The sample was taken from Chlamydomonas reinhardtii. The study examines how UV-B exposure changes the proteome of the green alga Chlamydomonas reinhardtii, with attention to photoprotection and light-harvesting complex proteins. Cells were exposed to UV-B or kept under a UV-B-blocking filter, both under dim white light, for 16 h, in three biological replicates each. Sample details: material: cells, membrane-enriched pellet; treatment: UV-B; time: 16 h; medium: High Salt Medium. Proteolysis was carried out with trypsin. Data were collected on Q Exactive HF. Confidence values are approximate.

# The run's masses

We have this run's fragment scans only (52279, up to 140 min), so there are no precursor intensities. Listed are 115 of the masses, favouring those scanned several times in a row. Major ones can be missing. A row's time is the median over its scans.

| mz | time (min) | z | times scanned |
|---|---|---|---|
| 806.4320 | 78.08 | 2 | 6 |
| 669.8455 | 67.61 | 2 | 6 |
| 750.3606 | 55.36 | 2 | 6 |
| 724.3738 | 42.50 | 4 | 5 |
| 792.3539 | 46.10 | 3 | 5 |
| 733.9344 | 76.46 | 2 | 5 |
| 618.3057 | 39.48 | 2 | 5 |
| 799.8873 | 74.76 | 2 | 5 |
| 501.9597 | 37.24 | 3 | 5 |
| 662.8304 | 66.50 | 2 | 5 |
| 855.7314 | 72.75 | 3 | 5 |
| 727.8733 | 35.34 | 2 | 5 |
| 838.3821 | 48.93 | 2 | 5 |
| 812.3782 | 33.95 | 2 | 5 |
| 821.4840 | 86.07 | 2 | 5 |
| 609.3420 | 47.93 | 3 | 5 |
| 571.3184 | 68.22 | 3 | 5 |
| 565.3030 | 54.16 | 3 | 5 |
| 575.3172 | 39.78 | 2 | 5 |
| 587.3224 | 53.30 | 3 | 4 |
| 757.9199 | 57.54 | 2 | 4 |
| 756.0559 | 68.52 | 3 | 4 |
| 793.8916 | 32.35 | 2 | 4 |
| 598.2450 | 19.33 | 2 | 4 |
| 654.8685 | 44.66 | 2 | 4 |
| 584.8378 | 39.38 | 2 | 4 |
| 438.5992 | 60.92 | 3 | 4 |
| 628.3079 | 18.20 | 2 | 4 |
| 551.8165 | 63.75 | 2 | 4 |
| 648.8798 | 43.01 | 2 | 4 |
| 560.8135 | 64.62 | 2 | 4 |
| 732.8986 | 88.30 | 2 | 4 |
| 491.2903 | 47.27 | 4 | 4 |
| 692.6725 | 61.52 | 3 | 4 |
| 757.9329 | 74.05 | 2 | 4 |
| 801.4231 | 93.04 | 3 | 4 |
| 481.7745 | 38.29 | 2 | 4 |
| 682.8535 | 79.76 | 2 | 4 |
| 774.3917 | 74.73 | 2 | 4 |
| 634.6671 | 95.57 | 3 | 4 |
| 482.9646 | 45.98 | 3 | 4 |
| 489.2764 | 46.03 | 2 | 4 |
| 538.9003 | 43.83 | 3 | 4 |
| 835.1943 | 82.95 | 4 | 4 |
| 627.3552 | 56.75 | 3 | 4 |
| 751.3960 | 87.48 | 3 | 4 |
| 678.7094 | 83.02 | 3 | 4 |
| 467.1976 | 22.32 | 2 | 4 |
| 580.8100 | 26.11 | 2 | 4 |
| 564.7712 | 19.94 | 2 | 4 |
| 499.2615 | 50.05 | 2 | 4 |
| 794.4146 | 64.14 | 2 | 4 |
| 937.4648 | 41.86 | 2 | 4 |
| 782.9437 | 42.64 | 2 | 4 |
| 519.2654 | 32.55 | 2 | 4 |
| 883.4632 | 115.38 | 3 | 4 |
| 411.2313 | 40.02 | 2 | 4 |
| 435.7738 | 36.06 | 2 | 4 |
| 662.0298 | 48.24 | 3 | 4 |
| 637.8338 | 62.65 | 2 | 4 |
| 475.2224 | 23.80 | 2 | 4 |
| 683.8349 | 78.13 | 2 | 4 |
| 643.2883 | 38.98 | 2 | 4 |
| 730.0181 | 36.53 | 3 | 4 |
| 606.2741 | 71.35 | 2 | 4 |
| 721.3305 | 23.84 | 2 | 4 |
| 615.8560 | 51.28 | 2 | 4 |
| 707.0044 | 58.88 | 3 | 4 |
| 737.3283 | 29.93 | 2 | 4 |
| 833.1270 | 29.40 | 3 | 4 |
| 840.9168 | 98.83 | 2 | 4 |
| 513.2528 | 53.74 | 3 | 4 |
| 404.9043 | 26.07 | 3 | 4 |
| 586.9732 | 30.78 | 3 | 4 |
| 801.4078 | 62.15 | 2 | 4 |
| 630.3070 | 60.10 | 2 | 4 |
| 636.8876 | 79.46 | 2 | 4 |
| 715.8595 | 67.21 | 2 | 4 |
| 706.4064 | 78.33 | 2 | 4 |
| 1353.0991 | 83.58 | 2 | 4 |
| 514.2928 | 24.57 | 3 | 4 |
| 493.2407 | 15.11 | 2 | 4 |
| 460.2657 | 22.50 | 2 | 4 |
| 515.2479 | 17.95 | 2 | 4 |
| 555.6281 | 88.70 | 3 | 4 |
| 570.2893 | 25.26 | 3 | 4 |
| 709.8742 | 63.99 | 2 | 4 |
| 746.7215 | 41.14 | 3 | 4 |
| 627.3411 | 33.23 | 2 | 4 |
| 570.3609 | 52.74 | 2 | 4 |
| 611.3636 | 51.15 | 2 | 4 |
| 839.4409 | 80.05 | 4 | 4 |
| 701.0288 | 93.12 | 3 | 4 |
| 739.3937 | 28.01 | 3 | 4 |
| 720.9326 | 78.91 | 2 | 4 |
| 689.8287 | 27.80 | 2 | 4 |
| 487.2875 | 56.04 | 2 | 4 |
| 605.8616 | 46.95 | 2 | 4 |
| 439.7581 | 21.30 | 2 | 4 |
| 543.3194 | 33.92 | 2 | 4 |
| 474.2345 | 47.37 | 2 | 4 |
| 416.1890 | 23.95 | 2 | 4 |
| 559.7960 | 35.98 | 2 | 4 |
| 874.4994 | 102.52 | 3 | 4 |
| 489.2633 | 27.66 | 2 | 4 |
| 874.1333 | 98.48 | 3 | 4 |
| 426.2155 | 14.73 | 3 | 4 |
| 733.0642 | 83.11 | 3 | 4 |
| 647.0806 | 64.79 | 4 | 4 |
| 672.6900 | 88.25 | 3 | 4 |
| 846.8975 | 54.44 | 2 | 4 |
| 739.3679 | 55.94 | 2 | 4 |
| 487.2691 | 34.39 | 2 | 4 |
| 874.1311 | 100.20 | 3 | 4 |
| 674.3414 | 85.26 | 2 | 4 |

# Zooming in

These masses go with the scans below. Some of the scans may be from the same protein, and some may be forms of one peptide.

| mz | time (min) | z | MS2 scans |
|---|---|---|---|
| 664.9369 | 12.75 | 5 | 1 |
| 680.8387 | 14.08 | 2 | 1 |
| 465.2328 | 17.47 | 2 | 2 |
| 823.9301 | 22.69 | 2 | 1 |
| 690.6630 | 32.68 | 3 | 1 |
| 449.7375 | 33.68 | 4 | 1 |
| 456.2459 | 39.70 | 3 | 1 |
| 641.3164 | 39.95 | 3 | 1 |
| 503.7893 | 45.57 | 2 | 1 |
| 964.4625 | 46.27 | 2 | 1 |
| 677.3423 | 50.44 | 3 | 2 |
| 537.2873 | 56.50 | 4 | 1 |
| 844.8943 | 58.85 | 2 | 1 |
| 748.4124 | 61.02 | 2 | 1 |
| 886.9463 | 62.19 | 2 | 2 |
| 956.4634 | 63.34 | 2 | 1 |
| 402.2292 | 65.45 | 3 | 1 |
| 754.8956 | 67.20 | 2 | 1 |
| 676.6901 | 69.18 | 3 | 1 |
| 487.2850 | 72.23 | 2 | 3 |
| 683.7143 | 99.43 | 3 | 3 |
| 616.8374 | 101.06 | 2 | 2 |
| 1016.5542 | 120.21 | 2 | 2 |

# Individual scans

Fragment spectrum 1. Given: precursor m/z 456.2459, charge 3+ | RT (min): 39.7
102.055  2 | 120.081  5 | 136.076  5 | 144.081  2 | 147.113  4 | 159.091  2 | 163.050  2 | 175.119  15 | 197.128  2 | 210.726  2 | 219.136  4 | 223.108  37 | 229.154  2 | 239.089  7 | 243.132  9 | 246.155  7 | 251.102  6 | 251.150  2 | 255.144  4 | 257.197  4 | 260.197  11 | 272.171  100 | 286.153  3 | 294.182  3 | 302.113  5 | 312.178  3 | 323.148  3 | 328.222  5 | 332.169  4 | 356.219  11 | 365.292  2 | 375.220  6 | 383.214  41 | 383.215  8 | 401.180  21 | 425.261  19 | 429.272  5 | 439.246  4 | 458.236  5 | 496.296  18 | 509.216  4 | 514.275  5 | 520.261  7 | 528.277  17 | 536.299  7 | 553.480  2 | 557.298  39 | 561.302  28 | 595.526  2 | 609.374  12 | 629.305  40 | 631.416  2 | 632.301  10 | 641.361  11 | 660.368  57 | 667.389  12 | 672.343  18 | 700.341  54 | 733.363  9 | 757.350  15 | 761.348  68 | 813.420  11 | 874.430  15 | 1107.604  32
What it could be: {"[+27.9949]-FRPEAALELHR": "35%"}
Peak labels:
175.119: y1+
312.178: y2+
425.261: y3+
667.389: y5+
332.169: b2+
629.305: b5+
700.341: b6+
813.420: b7+
528.277: b9++
536.299: y4-H2O+
672.343: a6+
356.219: int(LEL)
102.055: imm E
120.081: imm F

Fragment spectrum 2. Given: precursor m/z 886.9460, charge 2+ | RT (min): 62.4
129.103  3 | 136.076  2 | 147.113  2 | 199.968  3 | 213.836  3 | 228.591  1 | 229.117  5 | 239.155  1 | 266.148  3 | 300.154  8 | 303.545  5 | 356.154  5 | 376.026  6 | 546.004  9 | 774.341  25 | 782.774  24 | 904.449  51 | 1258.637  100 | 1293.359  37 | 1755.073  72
What it could be: {"LDAAGSPASVLQQLC[+57.0215]DK": "90%"}
Peak labels:
147.113: y1+
904.449: y7+
1258.637: y11+
229.117: b2+
300.154: b3+
129.103: y1-H2O+
774.341: y6-NH3+

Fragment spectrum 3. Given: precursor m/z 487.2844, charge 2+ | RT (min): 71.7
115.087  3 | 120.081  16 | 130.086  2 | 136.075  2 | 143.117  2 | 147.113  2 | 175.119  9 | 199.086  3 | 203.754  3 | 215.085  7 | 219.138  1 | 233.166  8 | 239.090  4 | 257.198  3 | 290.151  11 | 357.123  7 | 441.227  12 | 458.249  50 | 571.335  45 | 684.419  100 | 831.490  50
What it could be: {"AAFLLPWR": "99%"}
Peak labels:
175.119: y1+
458.249: y3+
571.335: y4+
684.419: y5+
831.490: y6+
290.151: b3+
441.227: y3-NH3+
115.087: a2+
120.081: imm F

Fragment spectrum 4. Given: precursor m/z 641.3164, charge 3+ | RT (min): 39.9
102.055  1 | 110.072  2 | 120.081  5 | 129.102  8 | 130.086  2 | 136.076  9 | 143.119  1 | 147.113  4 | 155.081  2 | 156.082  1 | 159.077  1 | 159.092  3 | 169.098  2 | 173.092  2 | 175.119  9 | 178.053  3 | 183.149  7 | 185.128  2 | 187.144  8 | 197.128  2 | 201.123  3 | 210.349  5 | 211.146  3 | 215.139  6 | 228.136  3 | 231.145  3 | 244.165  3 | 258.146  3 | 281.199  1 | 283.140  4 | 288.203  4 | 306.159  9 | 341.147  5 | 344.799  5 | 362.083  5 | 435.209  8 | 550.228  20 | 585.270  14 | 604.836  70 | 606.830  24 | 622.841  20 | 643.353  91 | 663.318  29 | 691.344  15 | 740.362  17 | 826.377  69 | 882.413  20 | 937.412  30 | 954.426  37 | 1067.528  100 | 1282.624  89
What it could be: {"SGPLNEEKIQYLDEMR": "99%"}
Peak labels:
175.119: y1+
306.159: y2+
435.209: y3+
550.228: y4+
663.318: y5+
826.377: y6+
954.426: y7+
1067.528: y8+
937.412: y7-NH3+
155.081: int(GP)
183.149: int(PL-CO)
211.146: int(PL)
228.136: int(LN)
258.146: int(EK)
102.055: imm E
136.076: imm Y

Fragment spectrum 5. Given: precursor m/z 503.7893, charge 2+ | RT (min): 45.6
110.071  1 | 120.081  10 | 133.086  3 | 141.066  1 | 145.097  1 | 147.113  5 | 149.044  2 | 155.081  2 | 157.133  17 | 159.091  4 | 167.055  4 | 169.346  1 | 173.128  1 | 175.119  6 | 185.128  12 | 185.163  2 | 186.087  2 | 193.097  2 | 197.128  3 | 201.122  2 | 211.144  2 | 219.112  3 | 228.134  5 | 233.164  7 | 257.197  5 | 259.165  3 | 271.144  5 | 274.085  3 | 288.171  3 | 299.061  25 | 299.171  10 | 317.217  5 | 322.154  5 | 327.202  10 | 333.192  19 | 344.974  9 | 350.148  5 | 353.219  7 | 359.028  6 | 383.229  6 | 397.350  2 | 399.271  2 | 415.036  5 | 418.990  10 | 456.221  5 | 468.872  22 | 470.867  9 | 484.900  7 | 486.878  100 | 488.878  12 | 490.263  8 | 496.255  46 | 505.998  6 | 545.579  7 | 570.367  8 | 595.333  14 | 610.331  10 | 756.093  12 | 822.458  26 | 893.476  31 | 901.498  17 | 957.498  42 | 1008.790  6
What it could be: {"LANLVYWK": "99%"}
Peak labels:
147.113: y1+
333.192: y2+
496.255: y3+
822.458: y6+
185.128: b2+
299.171: b3+
157.133: a2+
327.202: int(NLV)
490.263: int(NLVY)
159.091: imm W

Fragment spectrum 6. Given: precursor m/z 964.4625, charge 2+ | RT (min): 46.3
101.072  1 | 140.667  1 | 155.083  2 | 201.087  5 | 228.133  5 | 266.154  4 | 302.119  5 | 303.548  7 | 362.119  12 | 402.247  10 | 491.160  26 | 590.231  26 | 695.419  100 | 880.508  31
What it could be: {"[-17.0265]-QVPGM[+15.9949]TC[+57.0215]QFANPPVQVR": "60%"}
Peak labels:
402.247: y3+
695.419: y6+
880.508: y8+
155.083: int(PG)
228.133: int(VQ)
302.119: int(PGM[+15.9949])
101.072: imm Q

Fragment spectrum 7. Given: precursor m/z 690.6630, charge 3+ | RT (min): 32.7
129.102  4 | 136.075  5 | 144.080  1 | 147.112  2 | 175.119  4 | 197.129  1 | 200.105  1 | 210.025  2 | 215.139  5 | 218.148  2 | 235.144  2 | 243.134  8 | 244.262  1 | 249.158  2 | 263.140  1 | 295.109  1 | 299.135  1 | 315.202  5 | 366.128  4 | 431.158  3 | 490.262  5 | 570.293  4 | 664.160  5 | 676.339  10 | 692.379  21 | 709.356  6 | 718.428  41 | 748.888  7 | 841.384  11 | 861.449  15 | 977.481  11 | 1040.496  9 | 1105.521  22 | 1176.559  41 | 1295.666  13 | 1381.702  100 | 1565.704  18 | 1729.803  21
What it could be: {"LEVYGSSSAAEDGKWSIDR": "90%"}
Peak labels:
175.119: y1+
490.262: y4+
676.339: y5+
861.449: y7+
1105.521: y9+
1176.559: y10+
1565.704: y15+
243.134: b2+
215.139: a2+
136.075: imm Y

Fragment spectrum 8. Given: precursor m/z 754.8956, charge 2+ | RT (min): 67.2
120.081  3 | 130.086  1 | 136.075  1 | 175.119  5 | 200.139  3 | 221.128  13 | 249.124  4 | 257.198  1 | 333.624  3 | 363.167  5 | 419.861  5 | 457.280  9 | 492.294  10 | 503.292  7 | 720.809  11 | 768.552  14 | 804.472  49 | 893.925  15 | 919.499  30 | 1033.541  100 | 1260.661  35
What it could be: {"TFNLNDAQIFVAR": "99%"}
Peak labels:
175.119: y1+
492.294: y4+
804.472: y7+
919.499: y8+
1033.541: y9+
1260.661: y11+
249.124: b2+
363.167: b3+
221.128: a2+
120.081: imm F

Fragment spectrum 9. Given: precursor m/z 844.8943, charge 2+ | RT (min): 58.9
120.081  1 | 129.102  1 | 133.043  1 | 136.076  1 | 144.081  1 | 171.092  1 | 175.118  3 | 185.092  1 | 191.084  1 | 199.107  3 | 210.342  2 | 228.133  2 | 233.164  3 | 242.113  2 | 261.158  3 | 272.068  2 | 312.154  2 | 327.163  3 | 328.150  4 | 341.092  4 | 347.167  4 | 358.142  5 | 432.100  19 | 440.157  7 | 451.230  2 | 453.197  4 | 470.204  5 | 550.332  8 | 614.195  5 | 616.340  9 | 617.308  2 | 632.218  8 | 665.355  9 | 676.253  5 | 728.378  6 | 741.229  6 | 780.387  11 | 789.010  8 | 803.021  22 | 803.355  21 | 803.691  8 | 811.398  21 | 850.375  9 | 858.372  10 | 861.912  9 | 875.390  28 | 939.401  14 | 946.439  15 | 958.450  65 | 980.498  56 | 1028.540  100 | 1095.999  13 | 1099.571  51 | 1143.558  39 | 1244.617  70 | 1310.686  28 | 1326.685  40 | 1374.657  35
What it could be: {"MSPETYSLDDIVYR": "99%"}
Peak labels:
175.118: y1+
550.332: y4+
665.355: y5+
780.387: y6+
980.498: y8+
1143.558: y9+
1244.617: y10+
191.084: a2+
328.150: int(PET)
136.076: imm Y

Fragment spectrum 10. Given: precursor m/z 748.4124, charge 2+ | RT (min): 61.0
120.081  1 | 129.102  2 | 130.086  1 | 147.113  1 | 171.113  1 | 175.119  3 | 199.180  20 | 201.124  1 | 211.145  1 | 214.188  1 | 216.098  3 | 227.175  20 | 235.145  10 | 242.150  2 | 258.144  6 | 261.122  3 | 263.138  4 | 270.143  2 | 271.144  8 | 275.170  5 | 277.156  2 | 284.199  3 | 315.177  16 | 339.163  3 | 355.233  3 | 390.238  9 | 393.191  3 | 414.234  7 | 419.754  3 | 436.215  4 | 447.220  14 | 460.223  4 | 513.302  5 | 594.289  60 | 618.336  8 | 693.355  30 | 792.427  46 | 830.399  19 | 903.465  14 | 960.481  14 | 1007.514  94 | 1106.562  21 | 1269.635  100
What it could be: {"LIYVSQVVFGDQK": "99%"}
Peak labels:
147.113: y1+
275.170: y2+
447.220: y4+
594.289: y5+
693.355: y6+
792.427: y7+
1007.514: y9+
1269.635: y11+
227.175: b2+
390.238: b3+
129.102: y1-H2O+
130.086: y1-NH3+
258.144: y2-NH3+
903.465: y8-NH3+
199.180: a2+
216.098: int(SQ)
235.145: int(YV-CO)
263.138: int(YV)
277.156: int(IY)
414.234: int(VSQV)
120.081: imm F

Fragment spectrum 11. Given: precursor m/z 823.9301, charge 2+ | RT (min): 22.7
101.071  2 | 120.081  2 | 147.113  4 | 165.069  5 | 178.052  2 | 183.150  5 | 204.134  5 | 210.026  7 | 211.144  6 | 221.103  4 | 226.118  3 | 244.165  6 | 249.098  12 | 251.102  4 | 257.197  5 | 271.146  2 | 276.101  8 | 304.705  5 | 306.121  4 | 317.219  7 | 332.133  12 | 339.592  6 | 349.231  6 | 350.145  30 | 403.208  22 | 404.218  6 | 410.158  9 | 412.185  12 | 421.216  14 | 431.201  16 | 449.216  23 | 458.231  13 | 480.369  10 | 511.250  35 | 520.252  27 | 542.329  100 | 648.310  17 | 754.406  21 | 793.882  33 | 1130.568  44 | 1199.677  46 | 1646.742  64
What it could be: {"[-17.0265]-QHTVAGASLEQPGALGK": "99%"}
Peak labels:
147.113: y1+
204.134: y2+
317.219: y3+
542.329: y6+
249.098: b2+
350.145: b3+
449.216: b4+
520.252: b5+
648.310: b7+
332.133: b3-H2O+
431.201: b4-H2O+
221.103: a2+
421.216: a4+
226.118: int(PGA)
412.185: int(EQPG)
101.071: imm Q

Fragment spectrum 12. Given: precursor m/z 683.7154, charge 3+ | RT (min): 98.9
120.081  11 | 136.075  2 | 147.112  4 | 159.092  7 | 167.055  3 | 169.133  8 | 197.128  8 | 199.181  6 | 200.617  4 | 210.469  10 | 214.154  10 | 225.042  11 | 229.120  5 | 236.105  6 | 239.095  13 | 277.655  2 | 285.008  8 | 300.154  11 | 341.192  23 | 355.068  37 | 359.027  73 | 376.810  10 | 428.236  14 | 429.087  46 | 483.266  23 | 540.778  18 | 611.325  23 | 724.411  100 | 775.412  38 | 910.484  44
What it could be: {"QILIEPVFAQWIQAAHGK": "90%"}
Peak labels:
147.112: y1+
341.192: y3+
483.266: y5+
611.325: y6+
724.411: y7+
910.484: y8+
214.154: a2+
169.133: int(PV-CO)
197.128: int(PV)
120.081: imm F
159.092: imm W

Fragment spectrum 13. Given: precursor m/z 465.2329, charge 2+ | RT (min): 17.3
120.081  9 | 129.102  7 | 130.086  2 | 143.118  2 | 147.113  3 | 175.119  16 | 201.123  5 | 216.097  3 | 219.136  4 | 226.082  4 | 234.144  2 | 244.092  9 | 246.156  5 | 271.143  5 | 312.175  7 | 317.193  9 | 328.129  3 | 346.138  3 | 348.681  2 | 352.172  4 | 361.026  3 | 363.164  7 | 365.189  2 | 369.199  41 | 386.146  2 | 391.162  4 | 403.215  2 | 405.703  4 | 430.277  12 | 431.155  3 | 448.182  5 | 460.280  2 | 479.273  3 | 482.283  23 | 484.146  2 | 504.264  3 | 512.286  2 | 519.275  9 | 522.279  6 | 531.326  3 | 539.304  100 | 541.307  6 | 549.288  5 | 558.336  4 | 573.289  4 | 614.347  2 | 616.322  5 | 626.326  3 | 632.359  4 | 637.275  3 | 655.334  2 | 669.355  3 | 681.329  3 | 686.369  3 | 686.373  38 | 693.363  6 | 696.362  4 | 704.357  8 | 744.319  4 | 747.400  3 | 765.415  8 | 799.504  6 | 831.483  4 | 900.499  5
What it could be: {"[+27.9949]-TNFGIGHR": "90%"}
Peak labels:
175.119: y1+
312.175: y2+
369.199: y3+
482.283: y4+
539.304: y5+
686.373: y6+
244.092: b2+
391.162: b3+
448.182: b4+
352.172: y3-NH3+
522.279: y5-NH3+
226.082: b2-H2O+
431.155: b4-NH3+
216.097: a2+
363.164: a3+
120.081: imm F

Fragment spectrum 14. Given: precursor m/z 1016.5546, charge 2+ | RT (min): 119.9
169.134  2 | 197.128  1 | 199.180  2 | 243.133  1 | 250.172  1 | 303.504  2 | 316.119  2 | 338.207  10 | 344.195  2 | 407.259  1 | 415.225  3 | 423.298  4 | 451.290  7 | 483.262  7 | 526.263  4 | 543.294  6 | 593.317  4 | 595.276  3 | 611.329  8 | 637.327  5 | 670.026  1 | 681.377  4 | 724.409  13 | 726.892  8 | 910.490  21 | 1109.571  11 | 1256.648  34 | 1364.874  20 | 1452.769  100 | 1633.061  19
Relative to scan 12, the neutral mass is about 17.03 Da lighter. The peaks in common include that scan's y5+, y6+, y7+ and y8+.
What it could be: {"[-17.0265]-QILIEPVFAQWIQAAHGK": "99%"}
Peak labels:
483.262: y5+
611.329: y6+
724.409: y7+
910.490: y8+
1109.571: y10+
1256.648: y11+
1452.769: y13+
726.892: y13++
338.207: b3+
451.290: b4+
197.128: a2+
423.298: a4+
243.133: int(IE)
344.195: int(PVF)
543.294: int(PVFAQ)

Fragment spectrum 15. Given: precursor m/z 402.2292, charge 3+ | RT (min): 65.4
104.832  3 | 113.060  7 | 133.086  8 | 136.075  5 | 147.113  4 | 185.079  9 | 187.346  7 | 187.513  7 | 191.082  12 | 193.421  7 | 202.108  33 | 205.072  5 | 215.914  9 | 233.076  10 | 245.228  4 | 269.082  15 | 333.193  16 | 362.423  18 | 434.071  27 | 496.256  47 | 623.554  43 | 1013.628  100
Against scan 5, this peptide measures about 198.10 Da heavier. The peaks in common include scan 5's y1+, y2+ and y3+.
What it could be: {"TPLANLVYWK": "90%"}
Peak labels:
147.113: y1+
333.193: y2+
496.256: y3+
136.075: imm Y

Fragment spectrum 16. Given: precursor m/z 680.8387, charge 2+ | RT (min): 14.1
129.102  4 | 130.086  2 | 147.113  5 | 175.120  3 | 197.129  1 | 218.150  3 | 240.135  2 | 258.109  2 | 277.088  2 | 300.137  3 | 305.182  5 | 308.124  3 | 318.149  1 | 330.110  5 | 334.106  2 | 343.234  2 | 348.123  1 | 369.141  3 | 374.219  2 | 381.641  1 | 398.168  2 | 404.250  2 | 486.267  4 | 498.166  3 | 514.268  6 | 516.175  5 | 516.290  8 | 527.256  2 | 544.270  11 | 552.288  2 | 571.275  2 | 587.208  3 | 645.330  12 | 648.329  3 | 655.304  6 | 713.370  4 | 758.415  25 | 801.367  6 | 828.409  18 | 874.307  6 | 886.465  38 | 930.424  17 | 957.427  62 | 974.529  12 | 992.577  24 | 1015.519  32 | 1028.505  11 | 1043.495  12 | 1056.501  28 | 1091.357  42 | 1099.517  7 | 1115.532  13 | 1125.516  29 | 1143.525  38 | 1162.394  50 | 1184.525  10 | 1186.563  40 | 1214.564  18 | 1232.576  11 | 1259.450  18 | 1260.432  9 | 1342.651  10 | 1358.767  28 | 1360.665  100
What it could be: {"[+27.9949]-ETQGLRDEVSAK": "55%", "ET[+27.9949]QGLRDEVSAK": "15%"}
The site of the modification is ambiguous.
Peak labels (first sequence):
147.113: y1+
218.150: y2+
305.182: y3+
404.250: y4+
974.529: y9+
957.427: b8+
1056.501: b9+
1143.525: b10+
1214.564: b11+
129.102: y1-H2O+
130.086: y1-NH3+
369.141: b3-H2O+
1125.516: b10-H2O+
1028.505: a9+
1115.532: a10+
1186.563: a11+
1360.665: parent+

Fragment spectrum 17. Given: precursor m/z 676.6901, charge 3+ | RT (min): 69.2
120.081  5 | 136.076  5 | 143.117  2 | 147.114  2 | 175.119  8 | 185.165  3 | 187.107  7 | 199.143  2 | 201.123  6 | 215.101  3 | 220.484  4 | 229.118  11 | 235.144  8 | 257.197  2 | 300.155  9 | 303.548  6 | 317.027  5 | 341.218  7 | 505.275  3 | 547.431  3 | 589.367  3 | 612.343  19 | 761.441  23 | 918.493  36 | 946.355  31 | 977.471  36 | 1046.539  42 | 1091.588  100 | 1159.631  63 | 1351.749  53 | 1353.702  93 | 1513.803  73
Relative to scan 2, this peptide measures about 255.17 Da heavier. Recurring here: that scan's b2+ and b3+. Moved by the same mass: scan 2's y7+ to 1159.631 (y9+ here), y11+ to 1513.803 (y13+ here).
What it could be: {"LDAAGSPASVLQQLC[+57.0215]DKVR": "90%"}
Peak labels:
175.119: y1+
1046.539: y8+
1159.631: y9+
1513.803: y13+
229.118: b2+
300.155: b3+
201.123: a2+
341.218: int(VLQ)

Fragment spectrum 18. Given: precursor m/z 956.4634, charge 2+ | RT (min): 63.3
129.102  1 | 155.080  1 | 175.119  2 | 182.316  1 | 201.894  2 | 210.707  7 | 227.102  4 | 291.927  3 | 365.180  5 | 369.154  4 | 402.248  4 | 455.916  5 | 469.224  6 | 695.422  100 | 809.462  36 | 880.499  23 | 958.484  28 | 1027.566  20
What it could be: {"[-17.0265]-QVPGMTC[+57.0215]QFANPPVQVR": "90%"}
Peak labels:
175.119: y1+
402.248: y3+
695.422: y6+
809.462: y7+
880.499: y8+
1027.566: y9+
365.180: b4+
155.080: int(PG)

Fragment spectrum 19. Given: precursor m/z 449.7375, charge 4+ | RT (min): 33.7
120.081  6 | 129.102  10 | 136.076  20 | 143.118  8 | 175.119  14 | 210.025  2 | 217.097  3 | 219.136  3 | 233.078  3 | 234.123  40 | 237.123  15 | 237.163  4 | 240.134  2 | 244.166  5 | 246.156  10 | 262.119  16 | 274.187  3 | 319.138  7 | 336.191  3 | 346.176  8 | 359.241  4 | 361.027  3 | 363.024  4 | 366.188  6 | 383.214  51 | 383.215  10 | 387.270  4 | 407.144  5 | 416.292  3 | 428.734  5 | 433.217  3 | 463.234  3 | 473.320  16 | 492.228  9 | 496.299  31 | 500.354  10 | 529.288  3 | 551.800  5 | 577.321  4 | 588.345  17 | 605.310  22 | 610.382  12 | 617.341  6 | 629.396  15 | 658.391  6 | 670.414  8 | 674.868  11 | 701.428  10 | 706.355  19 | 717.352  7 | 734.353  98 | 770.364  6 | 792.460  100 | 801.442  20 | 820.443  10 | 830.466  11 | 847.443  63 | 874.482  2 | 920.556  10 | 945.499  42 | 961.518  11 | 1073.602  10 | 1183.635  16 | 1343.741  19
What it could be: {"YGINFQKDELDGLKR": "99%"}
Peak labels:
175.119: y1+
416.292: y3+
473.320: y4+
237.163: y4++
588.345: y5+
701.428: y6+
830.466: y7+
945.499: y8+
1073.602: y9+
674.868: y11++
1183.635: y10-H2O+
120.081: imm F
136.076: imm Y
Likely also present: TYYKYELLVR/3 at m/z 449.91, with y2+ 274.187, y3+ 387.270, y4+ 500.354, y5+ 629.396, y6+ 792.460, y7+ 920.556

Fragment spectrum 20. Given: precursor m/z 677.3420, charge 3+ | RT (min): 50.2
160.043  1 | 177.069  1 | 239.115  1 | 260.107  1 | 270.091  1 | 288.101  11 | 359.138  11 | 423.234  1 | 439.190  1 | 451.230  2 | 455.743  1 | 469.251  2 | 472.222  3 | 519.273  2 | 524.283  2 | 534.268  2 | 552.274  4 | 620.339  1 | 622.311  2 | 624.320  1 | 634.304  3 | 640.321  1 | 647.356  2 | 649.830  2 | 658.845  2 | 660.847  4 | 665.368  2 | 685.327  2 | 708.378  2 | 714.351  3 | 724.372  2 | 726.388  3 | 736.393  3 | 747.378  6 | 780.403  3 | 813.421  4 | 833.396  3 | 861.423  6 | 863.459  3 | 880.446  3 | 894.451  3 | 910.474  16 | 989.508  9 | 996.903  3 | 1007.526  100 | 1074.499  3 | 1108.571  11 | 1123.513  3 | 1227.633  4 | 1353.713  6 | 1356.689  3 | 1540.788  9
What it could be: {"[+27.9949]-MQAILEAHTPPSGSLGAGHK": "90%"}
Peak labels:
469.251: y5+
726.388: y8+
813.421: y9+
910.474: y10+
455.743: y10++
1007.526: y11+
1108.571: y12+
658.845: y14++
160.043: b1+
288.101: b2+
359.138: b3+
472.222: b4+
714.351: b6+
708.378: y8-H2O+
989.508: y11-H2O+
1227.633: y13-H2O+
649.830: y14-H2O++
1540.788: y16-H2O+
270.091: b2-H2O+
260.107: a2+
239.115: int(HT)
439.190: int(EAHT)
451.230: int(LEAH)

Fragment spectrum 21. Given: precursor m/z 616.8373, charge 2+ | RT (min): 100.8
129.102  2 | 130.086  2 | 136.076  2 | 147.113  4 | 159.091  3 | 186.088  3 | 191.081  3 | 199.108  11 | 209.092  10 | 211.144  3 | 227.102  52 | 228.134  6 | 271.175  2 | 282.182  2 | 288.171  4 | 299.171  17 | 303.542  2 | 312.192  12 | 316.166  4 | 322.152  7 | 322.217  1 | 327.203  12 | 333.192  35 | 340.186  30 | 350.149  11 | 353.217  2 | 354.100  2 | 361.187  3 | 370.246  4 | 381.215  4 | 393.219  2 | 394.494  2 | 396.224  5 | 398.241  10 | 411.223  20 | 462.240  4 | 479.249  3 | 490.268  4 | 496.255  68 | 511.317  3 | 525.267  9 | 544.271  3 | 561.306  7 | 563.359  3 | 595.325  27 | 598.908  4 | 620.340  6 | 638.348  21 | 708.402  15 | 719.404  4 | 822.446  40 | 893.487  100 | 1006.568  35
Compared with scan 15, this peptide measures about 27.99 Da heavier. The peaks in common include that scan's y1+, y2+ and y3+.
What it could be: {"[+27.9949]-TPLANLVYWK": "90%"}
Peak labels:
147.113: y1+
333.192: y2+
496.255: y3+
595.325: y4+
708.402: y5+
822.446: y6+
893.487: y7+
1006.568: y8+
227.102: b2+
340.186: b3+
411.223: b4+
525.267: b5+
638.348: b6+
129.102: y1-H2O+
130.086: y1-NH3+
316.166: y2-NH3+
209.092: b2-H2O+
620.340: b6-H2O+
719.404: b7-H2O+
199.108: a2+
312.192: a3+
186.088: int(AN)
211.144: int(PL)
228.134: int(NL)
282.182: int(PLA)
299.171: int(LAN)
322.152: int(YW-CO)
327.203: int(NLV)
350.149: int(YW)
396.224: int(PLAN)
398.241: int(ANLV)
490.268: int(NLVY)
136.076: imm Y
159.091: imm W

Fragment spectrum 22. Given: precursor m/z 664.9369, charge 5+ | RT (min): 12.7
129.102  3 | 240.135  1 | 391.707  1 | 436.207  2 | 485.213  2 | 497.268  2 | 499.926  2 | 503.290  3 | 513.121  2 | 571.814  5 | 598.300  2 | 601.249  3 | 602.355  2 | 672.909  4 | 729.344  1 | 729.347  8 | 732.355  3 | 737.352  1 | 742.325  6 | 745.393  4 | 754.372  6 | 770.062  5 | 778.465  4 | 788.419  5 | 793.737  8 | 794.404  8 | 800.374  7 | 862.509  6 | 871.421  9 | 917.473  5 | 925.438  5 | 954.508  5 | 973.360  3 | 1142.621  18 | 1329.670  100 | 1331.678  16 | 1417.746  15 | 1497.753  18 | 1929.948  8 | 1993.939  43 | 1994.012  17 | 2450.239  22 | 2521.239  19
What it could be: {"KEEAAEAAAAAGEKPAEAKPEEPKEDAVTQVR": "90%"}
Peak labels:
503.290: y4+
602.355: y5+
788.419: y7+
917.473: y8+
1142.621: y10+
571.814: y10++
1497.753: y13+
499.926: y13+++
1994.012: y18+
770.062: y21+++
793.737: y22+++
2450.239: y23+
729.344: b7+
800.374: b8+
871.421: b9+
436.207: b9++
240.135: b2-H2O+
925.438: b10-NH3+
497.268: int(PAEAK)

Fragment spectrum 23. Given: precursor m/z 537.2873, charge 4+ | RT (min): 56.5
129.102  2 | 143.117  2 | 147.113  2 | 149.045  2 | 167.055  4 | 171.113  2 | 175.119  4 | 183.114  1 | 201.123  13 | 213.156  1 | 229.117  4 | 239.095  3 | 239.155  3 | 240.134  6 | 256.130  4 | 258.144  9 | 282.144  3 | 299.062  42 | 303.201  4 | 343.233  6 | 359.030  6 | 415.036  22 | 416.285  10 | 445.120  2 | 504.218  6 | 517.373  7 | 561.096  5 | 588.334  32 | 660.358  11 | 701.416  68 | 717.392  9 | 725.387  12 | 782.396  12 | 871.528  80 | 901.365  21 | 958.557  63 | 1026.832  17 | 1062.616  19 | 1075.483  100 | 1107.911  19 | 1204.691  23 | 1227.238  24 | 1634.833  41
What it could be: {"DILGLADEDAAPVHIEVGRR": "90%"}
Peak labels:
175.119: y1+
1062.616: y9+
1204.691: y11+
660.358: y12++
782.396: y14++
1634.833: y15+
229.117: b2+
201.123: a2+
Likely also present: LSGLLGDIGVK/2 at m/z 536.32, with y1+ 147.113, b3+ 258.144, y3+ 303.201, y4+ 416.285, y6+ 588.334, y7+ 701.416, y9+ 871.528, y10+ 958.557

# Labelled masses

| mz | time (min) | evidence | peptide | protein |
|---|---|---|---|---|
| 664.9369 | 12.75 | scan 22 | KEEAAEAAAAAGEKPAEAKPEEPKEDAVTQVR | Uncharacterized protein (A0A2K3DB95) |
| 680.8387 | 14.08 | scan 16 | [+27.9949]-ETQGLRDEVSAK (uncertain) | Uncharacterized protein (A0A2K3DB95), if the peptide is right |
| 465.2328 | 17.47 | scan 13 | [+27.9949]-TNFGIGHR | psaB |
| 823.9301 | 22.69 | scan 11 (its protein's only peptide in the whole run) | [-17.0265]-QHTVAGASLEQPGALGK | intramembrane prenyl-peptidase Rce1 (A0A2K3E7G3) (rests on one peptide) |
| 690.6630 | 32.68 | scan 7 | LEVYGSSSAAEDGKWSIDR | Uncharacterized protein (A0A2K3DB95) |
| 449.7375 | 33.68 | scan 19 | YGINFQKDELDGLKR | Uncharacterized protein (A0A2K3DB95) |
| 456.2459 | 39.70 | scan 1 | [+27.9949]-FRPEAALELHR (only a guess) | Uncharacterized protein (A0A2K3DB95), if the peptide is right |
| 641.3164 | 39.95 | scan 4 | SGPLNEEKIQYLDEMR | Uncharacterized protein (A0A2K3DB95) |
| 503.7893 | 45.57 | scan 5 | LANLVYWK | psaB |
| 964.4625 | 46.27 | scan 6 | [-17.0265]-QVPGM[+15.9949]TC[+57.0215]QFANPPVQVR (uncertain) | threonine synthase (A8HZZ1), if the peptide is right |
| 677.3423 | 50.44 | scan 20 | [+27.9949]-MQAILEAHTPPSGSLGAGHK | psaB |
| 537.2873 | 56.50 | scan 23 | DILGLADEDAAPVHIEVGRR | Uncharacterized protein (A0A2K3DB95) |
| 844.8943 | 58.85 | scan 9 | MSPETYSLDDIVYR | threonine synthase (A8HZZ1) |
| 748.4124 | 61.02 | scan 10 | LIYVSQVVFGDQK | Uncharacterized protein (A0A2K3DB95) |
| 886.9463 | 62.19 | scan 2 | LDAAGSPASVLQQLC[+57.0215]DK | Uncharacterized protein (A0A2K3DB95) |
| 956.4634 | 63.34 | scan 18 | [-17.0265]-QVPGMTC[+57.0215]QFANPPVQVR | threonine synthase (A8HZZ1) |
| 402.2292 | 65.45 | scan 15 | TPLANLVYWK | psaB |
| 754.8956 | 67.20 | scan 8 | TFNLNDAQIFVAR | Uncharacterized protein (A0A2K3DB95) |
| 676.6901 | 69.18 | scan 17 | LDAAGSPASVLQQLC[+57.0215]DKVR | Uncharacterized protein (A0A2K3DB95) |
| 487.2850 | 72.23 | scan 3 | AAFLLPWR | Uncharacterized protein (A0A2K3DB95) |
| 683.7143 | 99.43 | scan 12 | QILIEPVFAQWIQAAHGK | psaB |
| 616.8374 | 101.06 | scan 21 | [+27.9949]-TPLANLVYWK | psaB |
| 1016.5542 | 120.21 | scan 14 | [-17.0265]-QILIEPVFAQWIQAAHGK | psaB |

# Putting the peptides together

- Scans 2, 3, 4, 7, 8, 10, 17, 19, 22 and 23: 10 peptides of Uncharacterized protein (CHLRE_10g452450v5, A0A2K3DB95). These scans cover residues 170-184, 214-233, 257-277, 279-291, 480-498, 675-706, 815-830 and 849-867 of its 1046 residues. Scans 1 and 16 may belong here too.
- Scans 5, 12, 13, 14, 15, 20 and 21: 5 peptides of Photosystem I P700 chlorophyll a apoprotein A2 (psaB, P09144). These scans cover residues 294-321, 453-470 and 686-695 of its 735 residues.
- Scans 9 and 18: 2 peptides of threonine synthase (CHLRE_10g451900v5, A8HZZ1). These scans cover residues 60-73 and 466-482 of its 498 residues. Scan 6 may belong here too.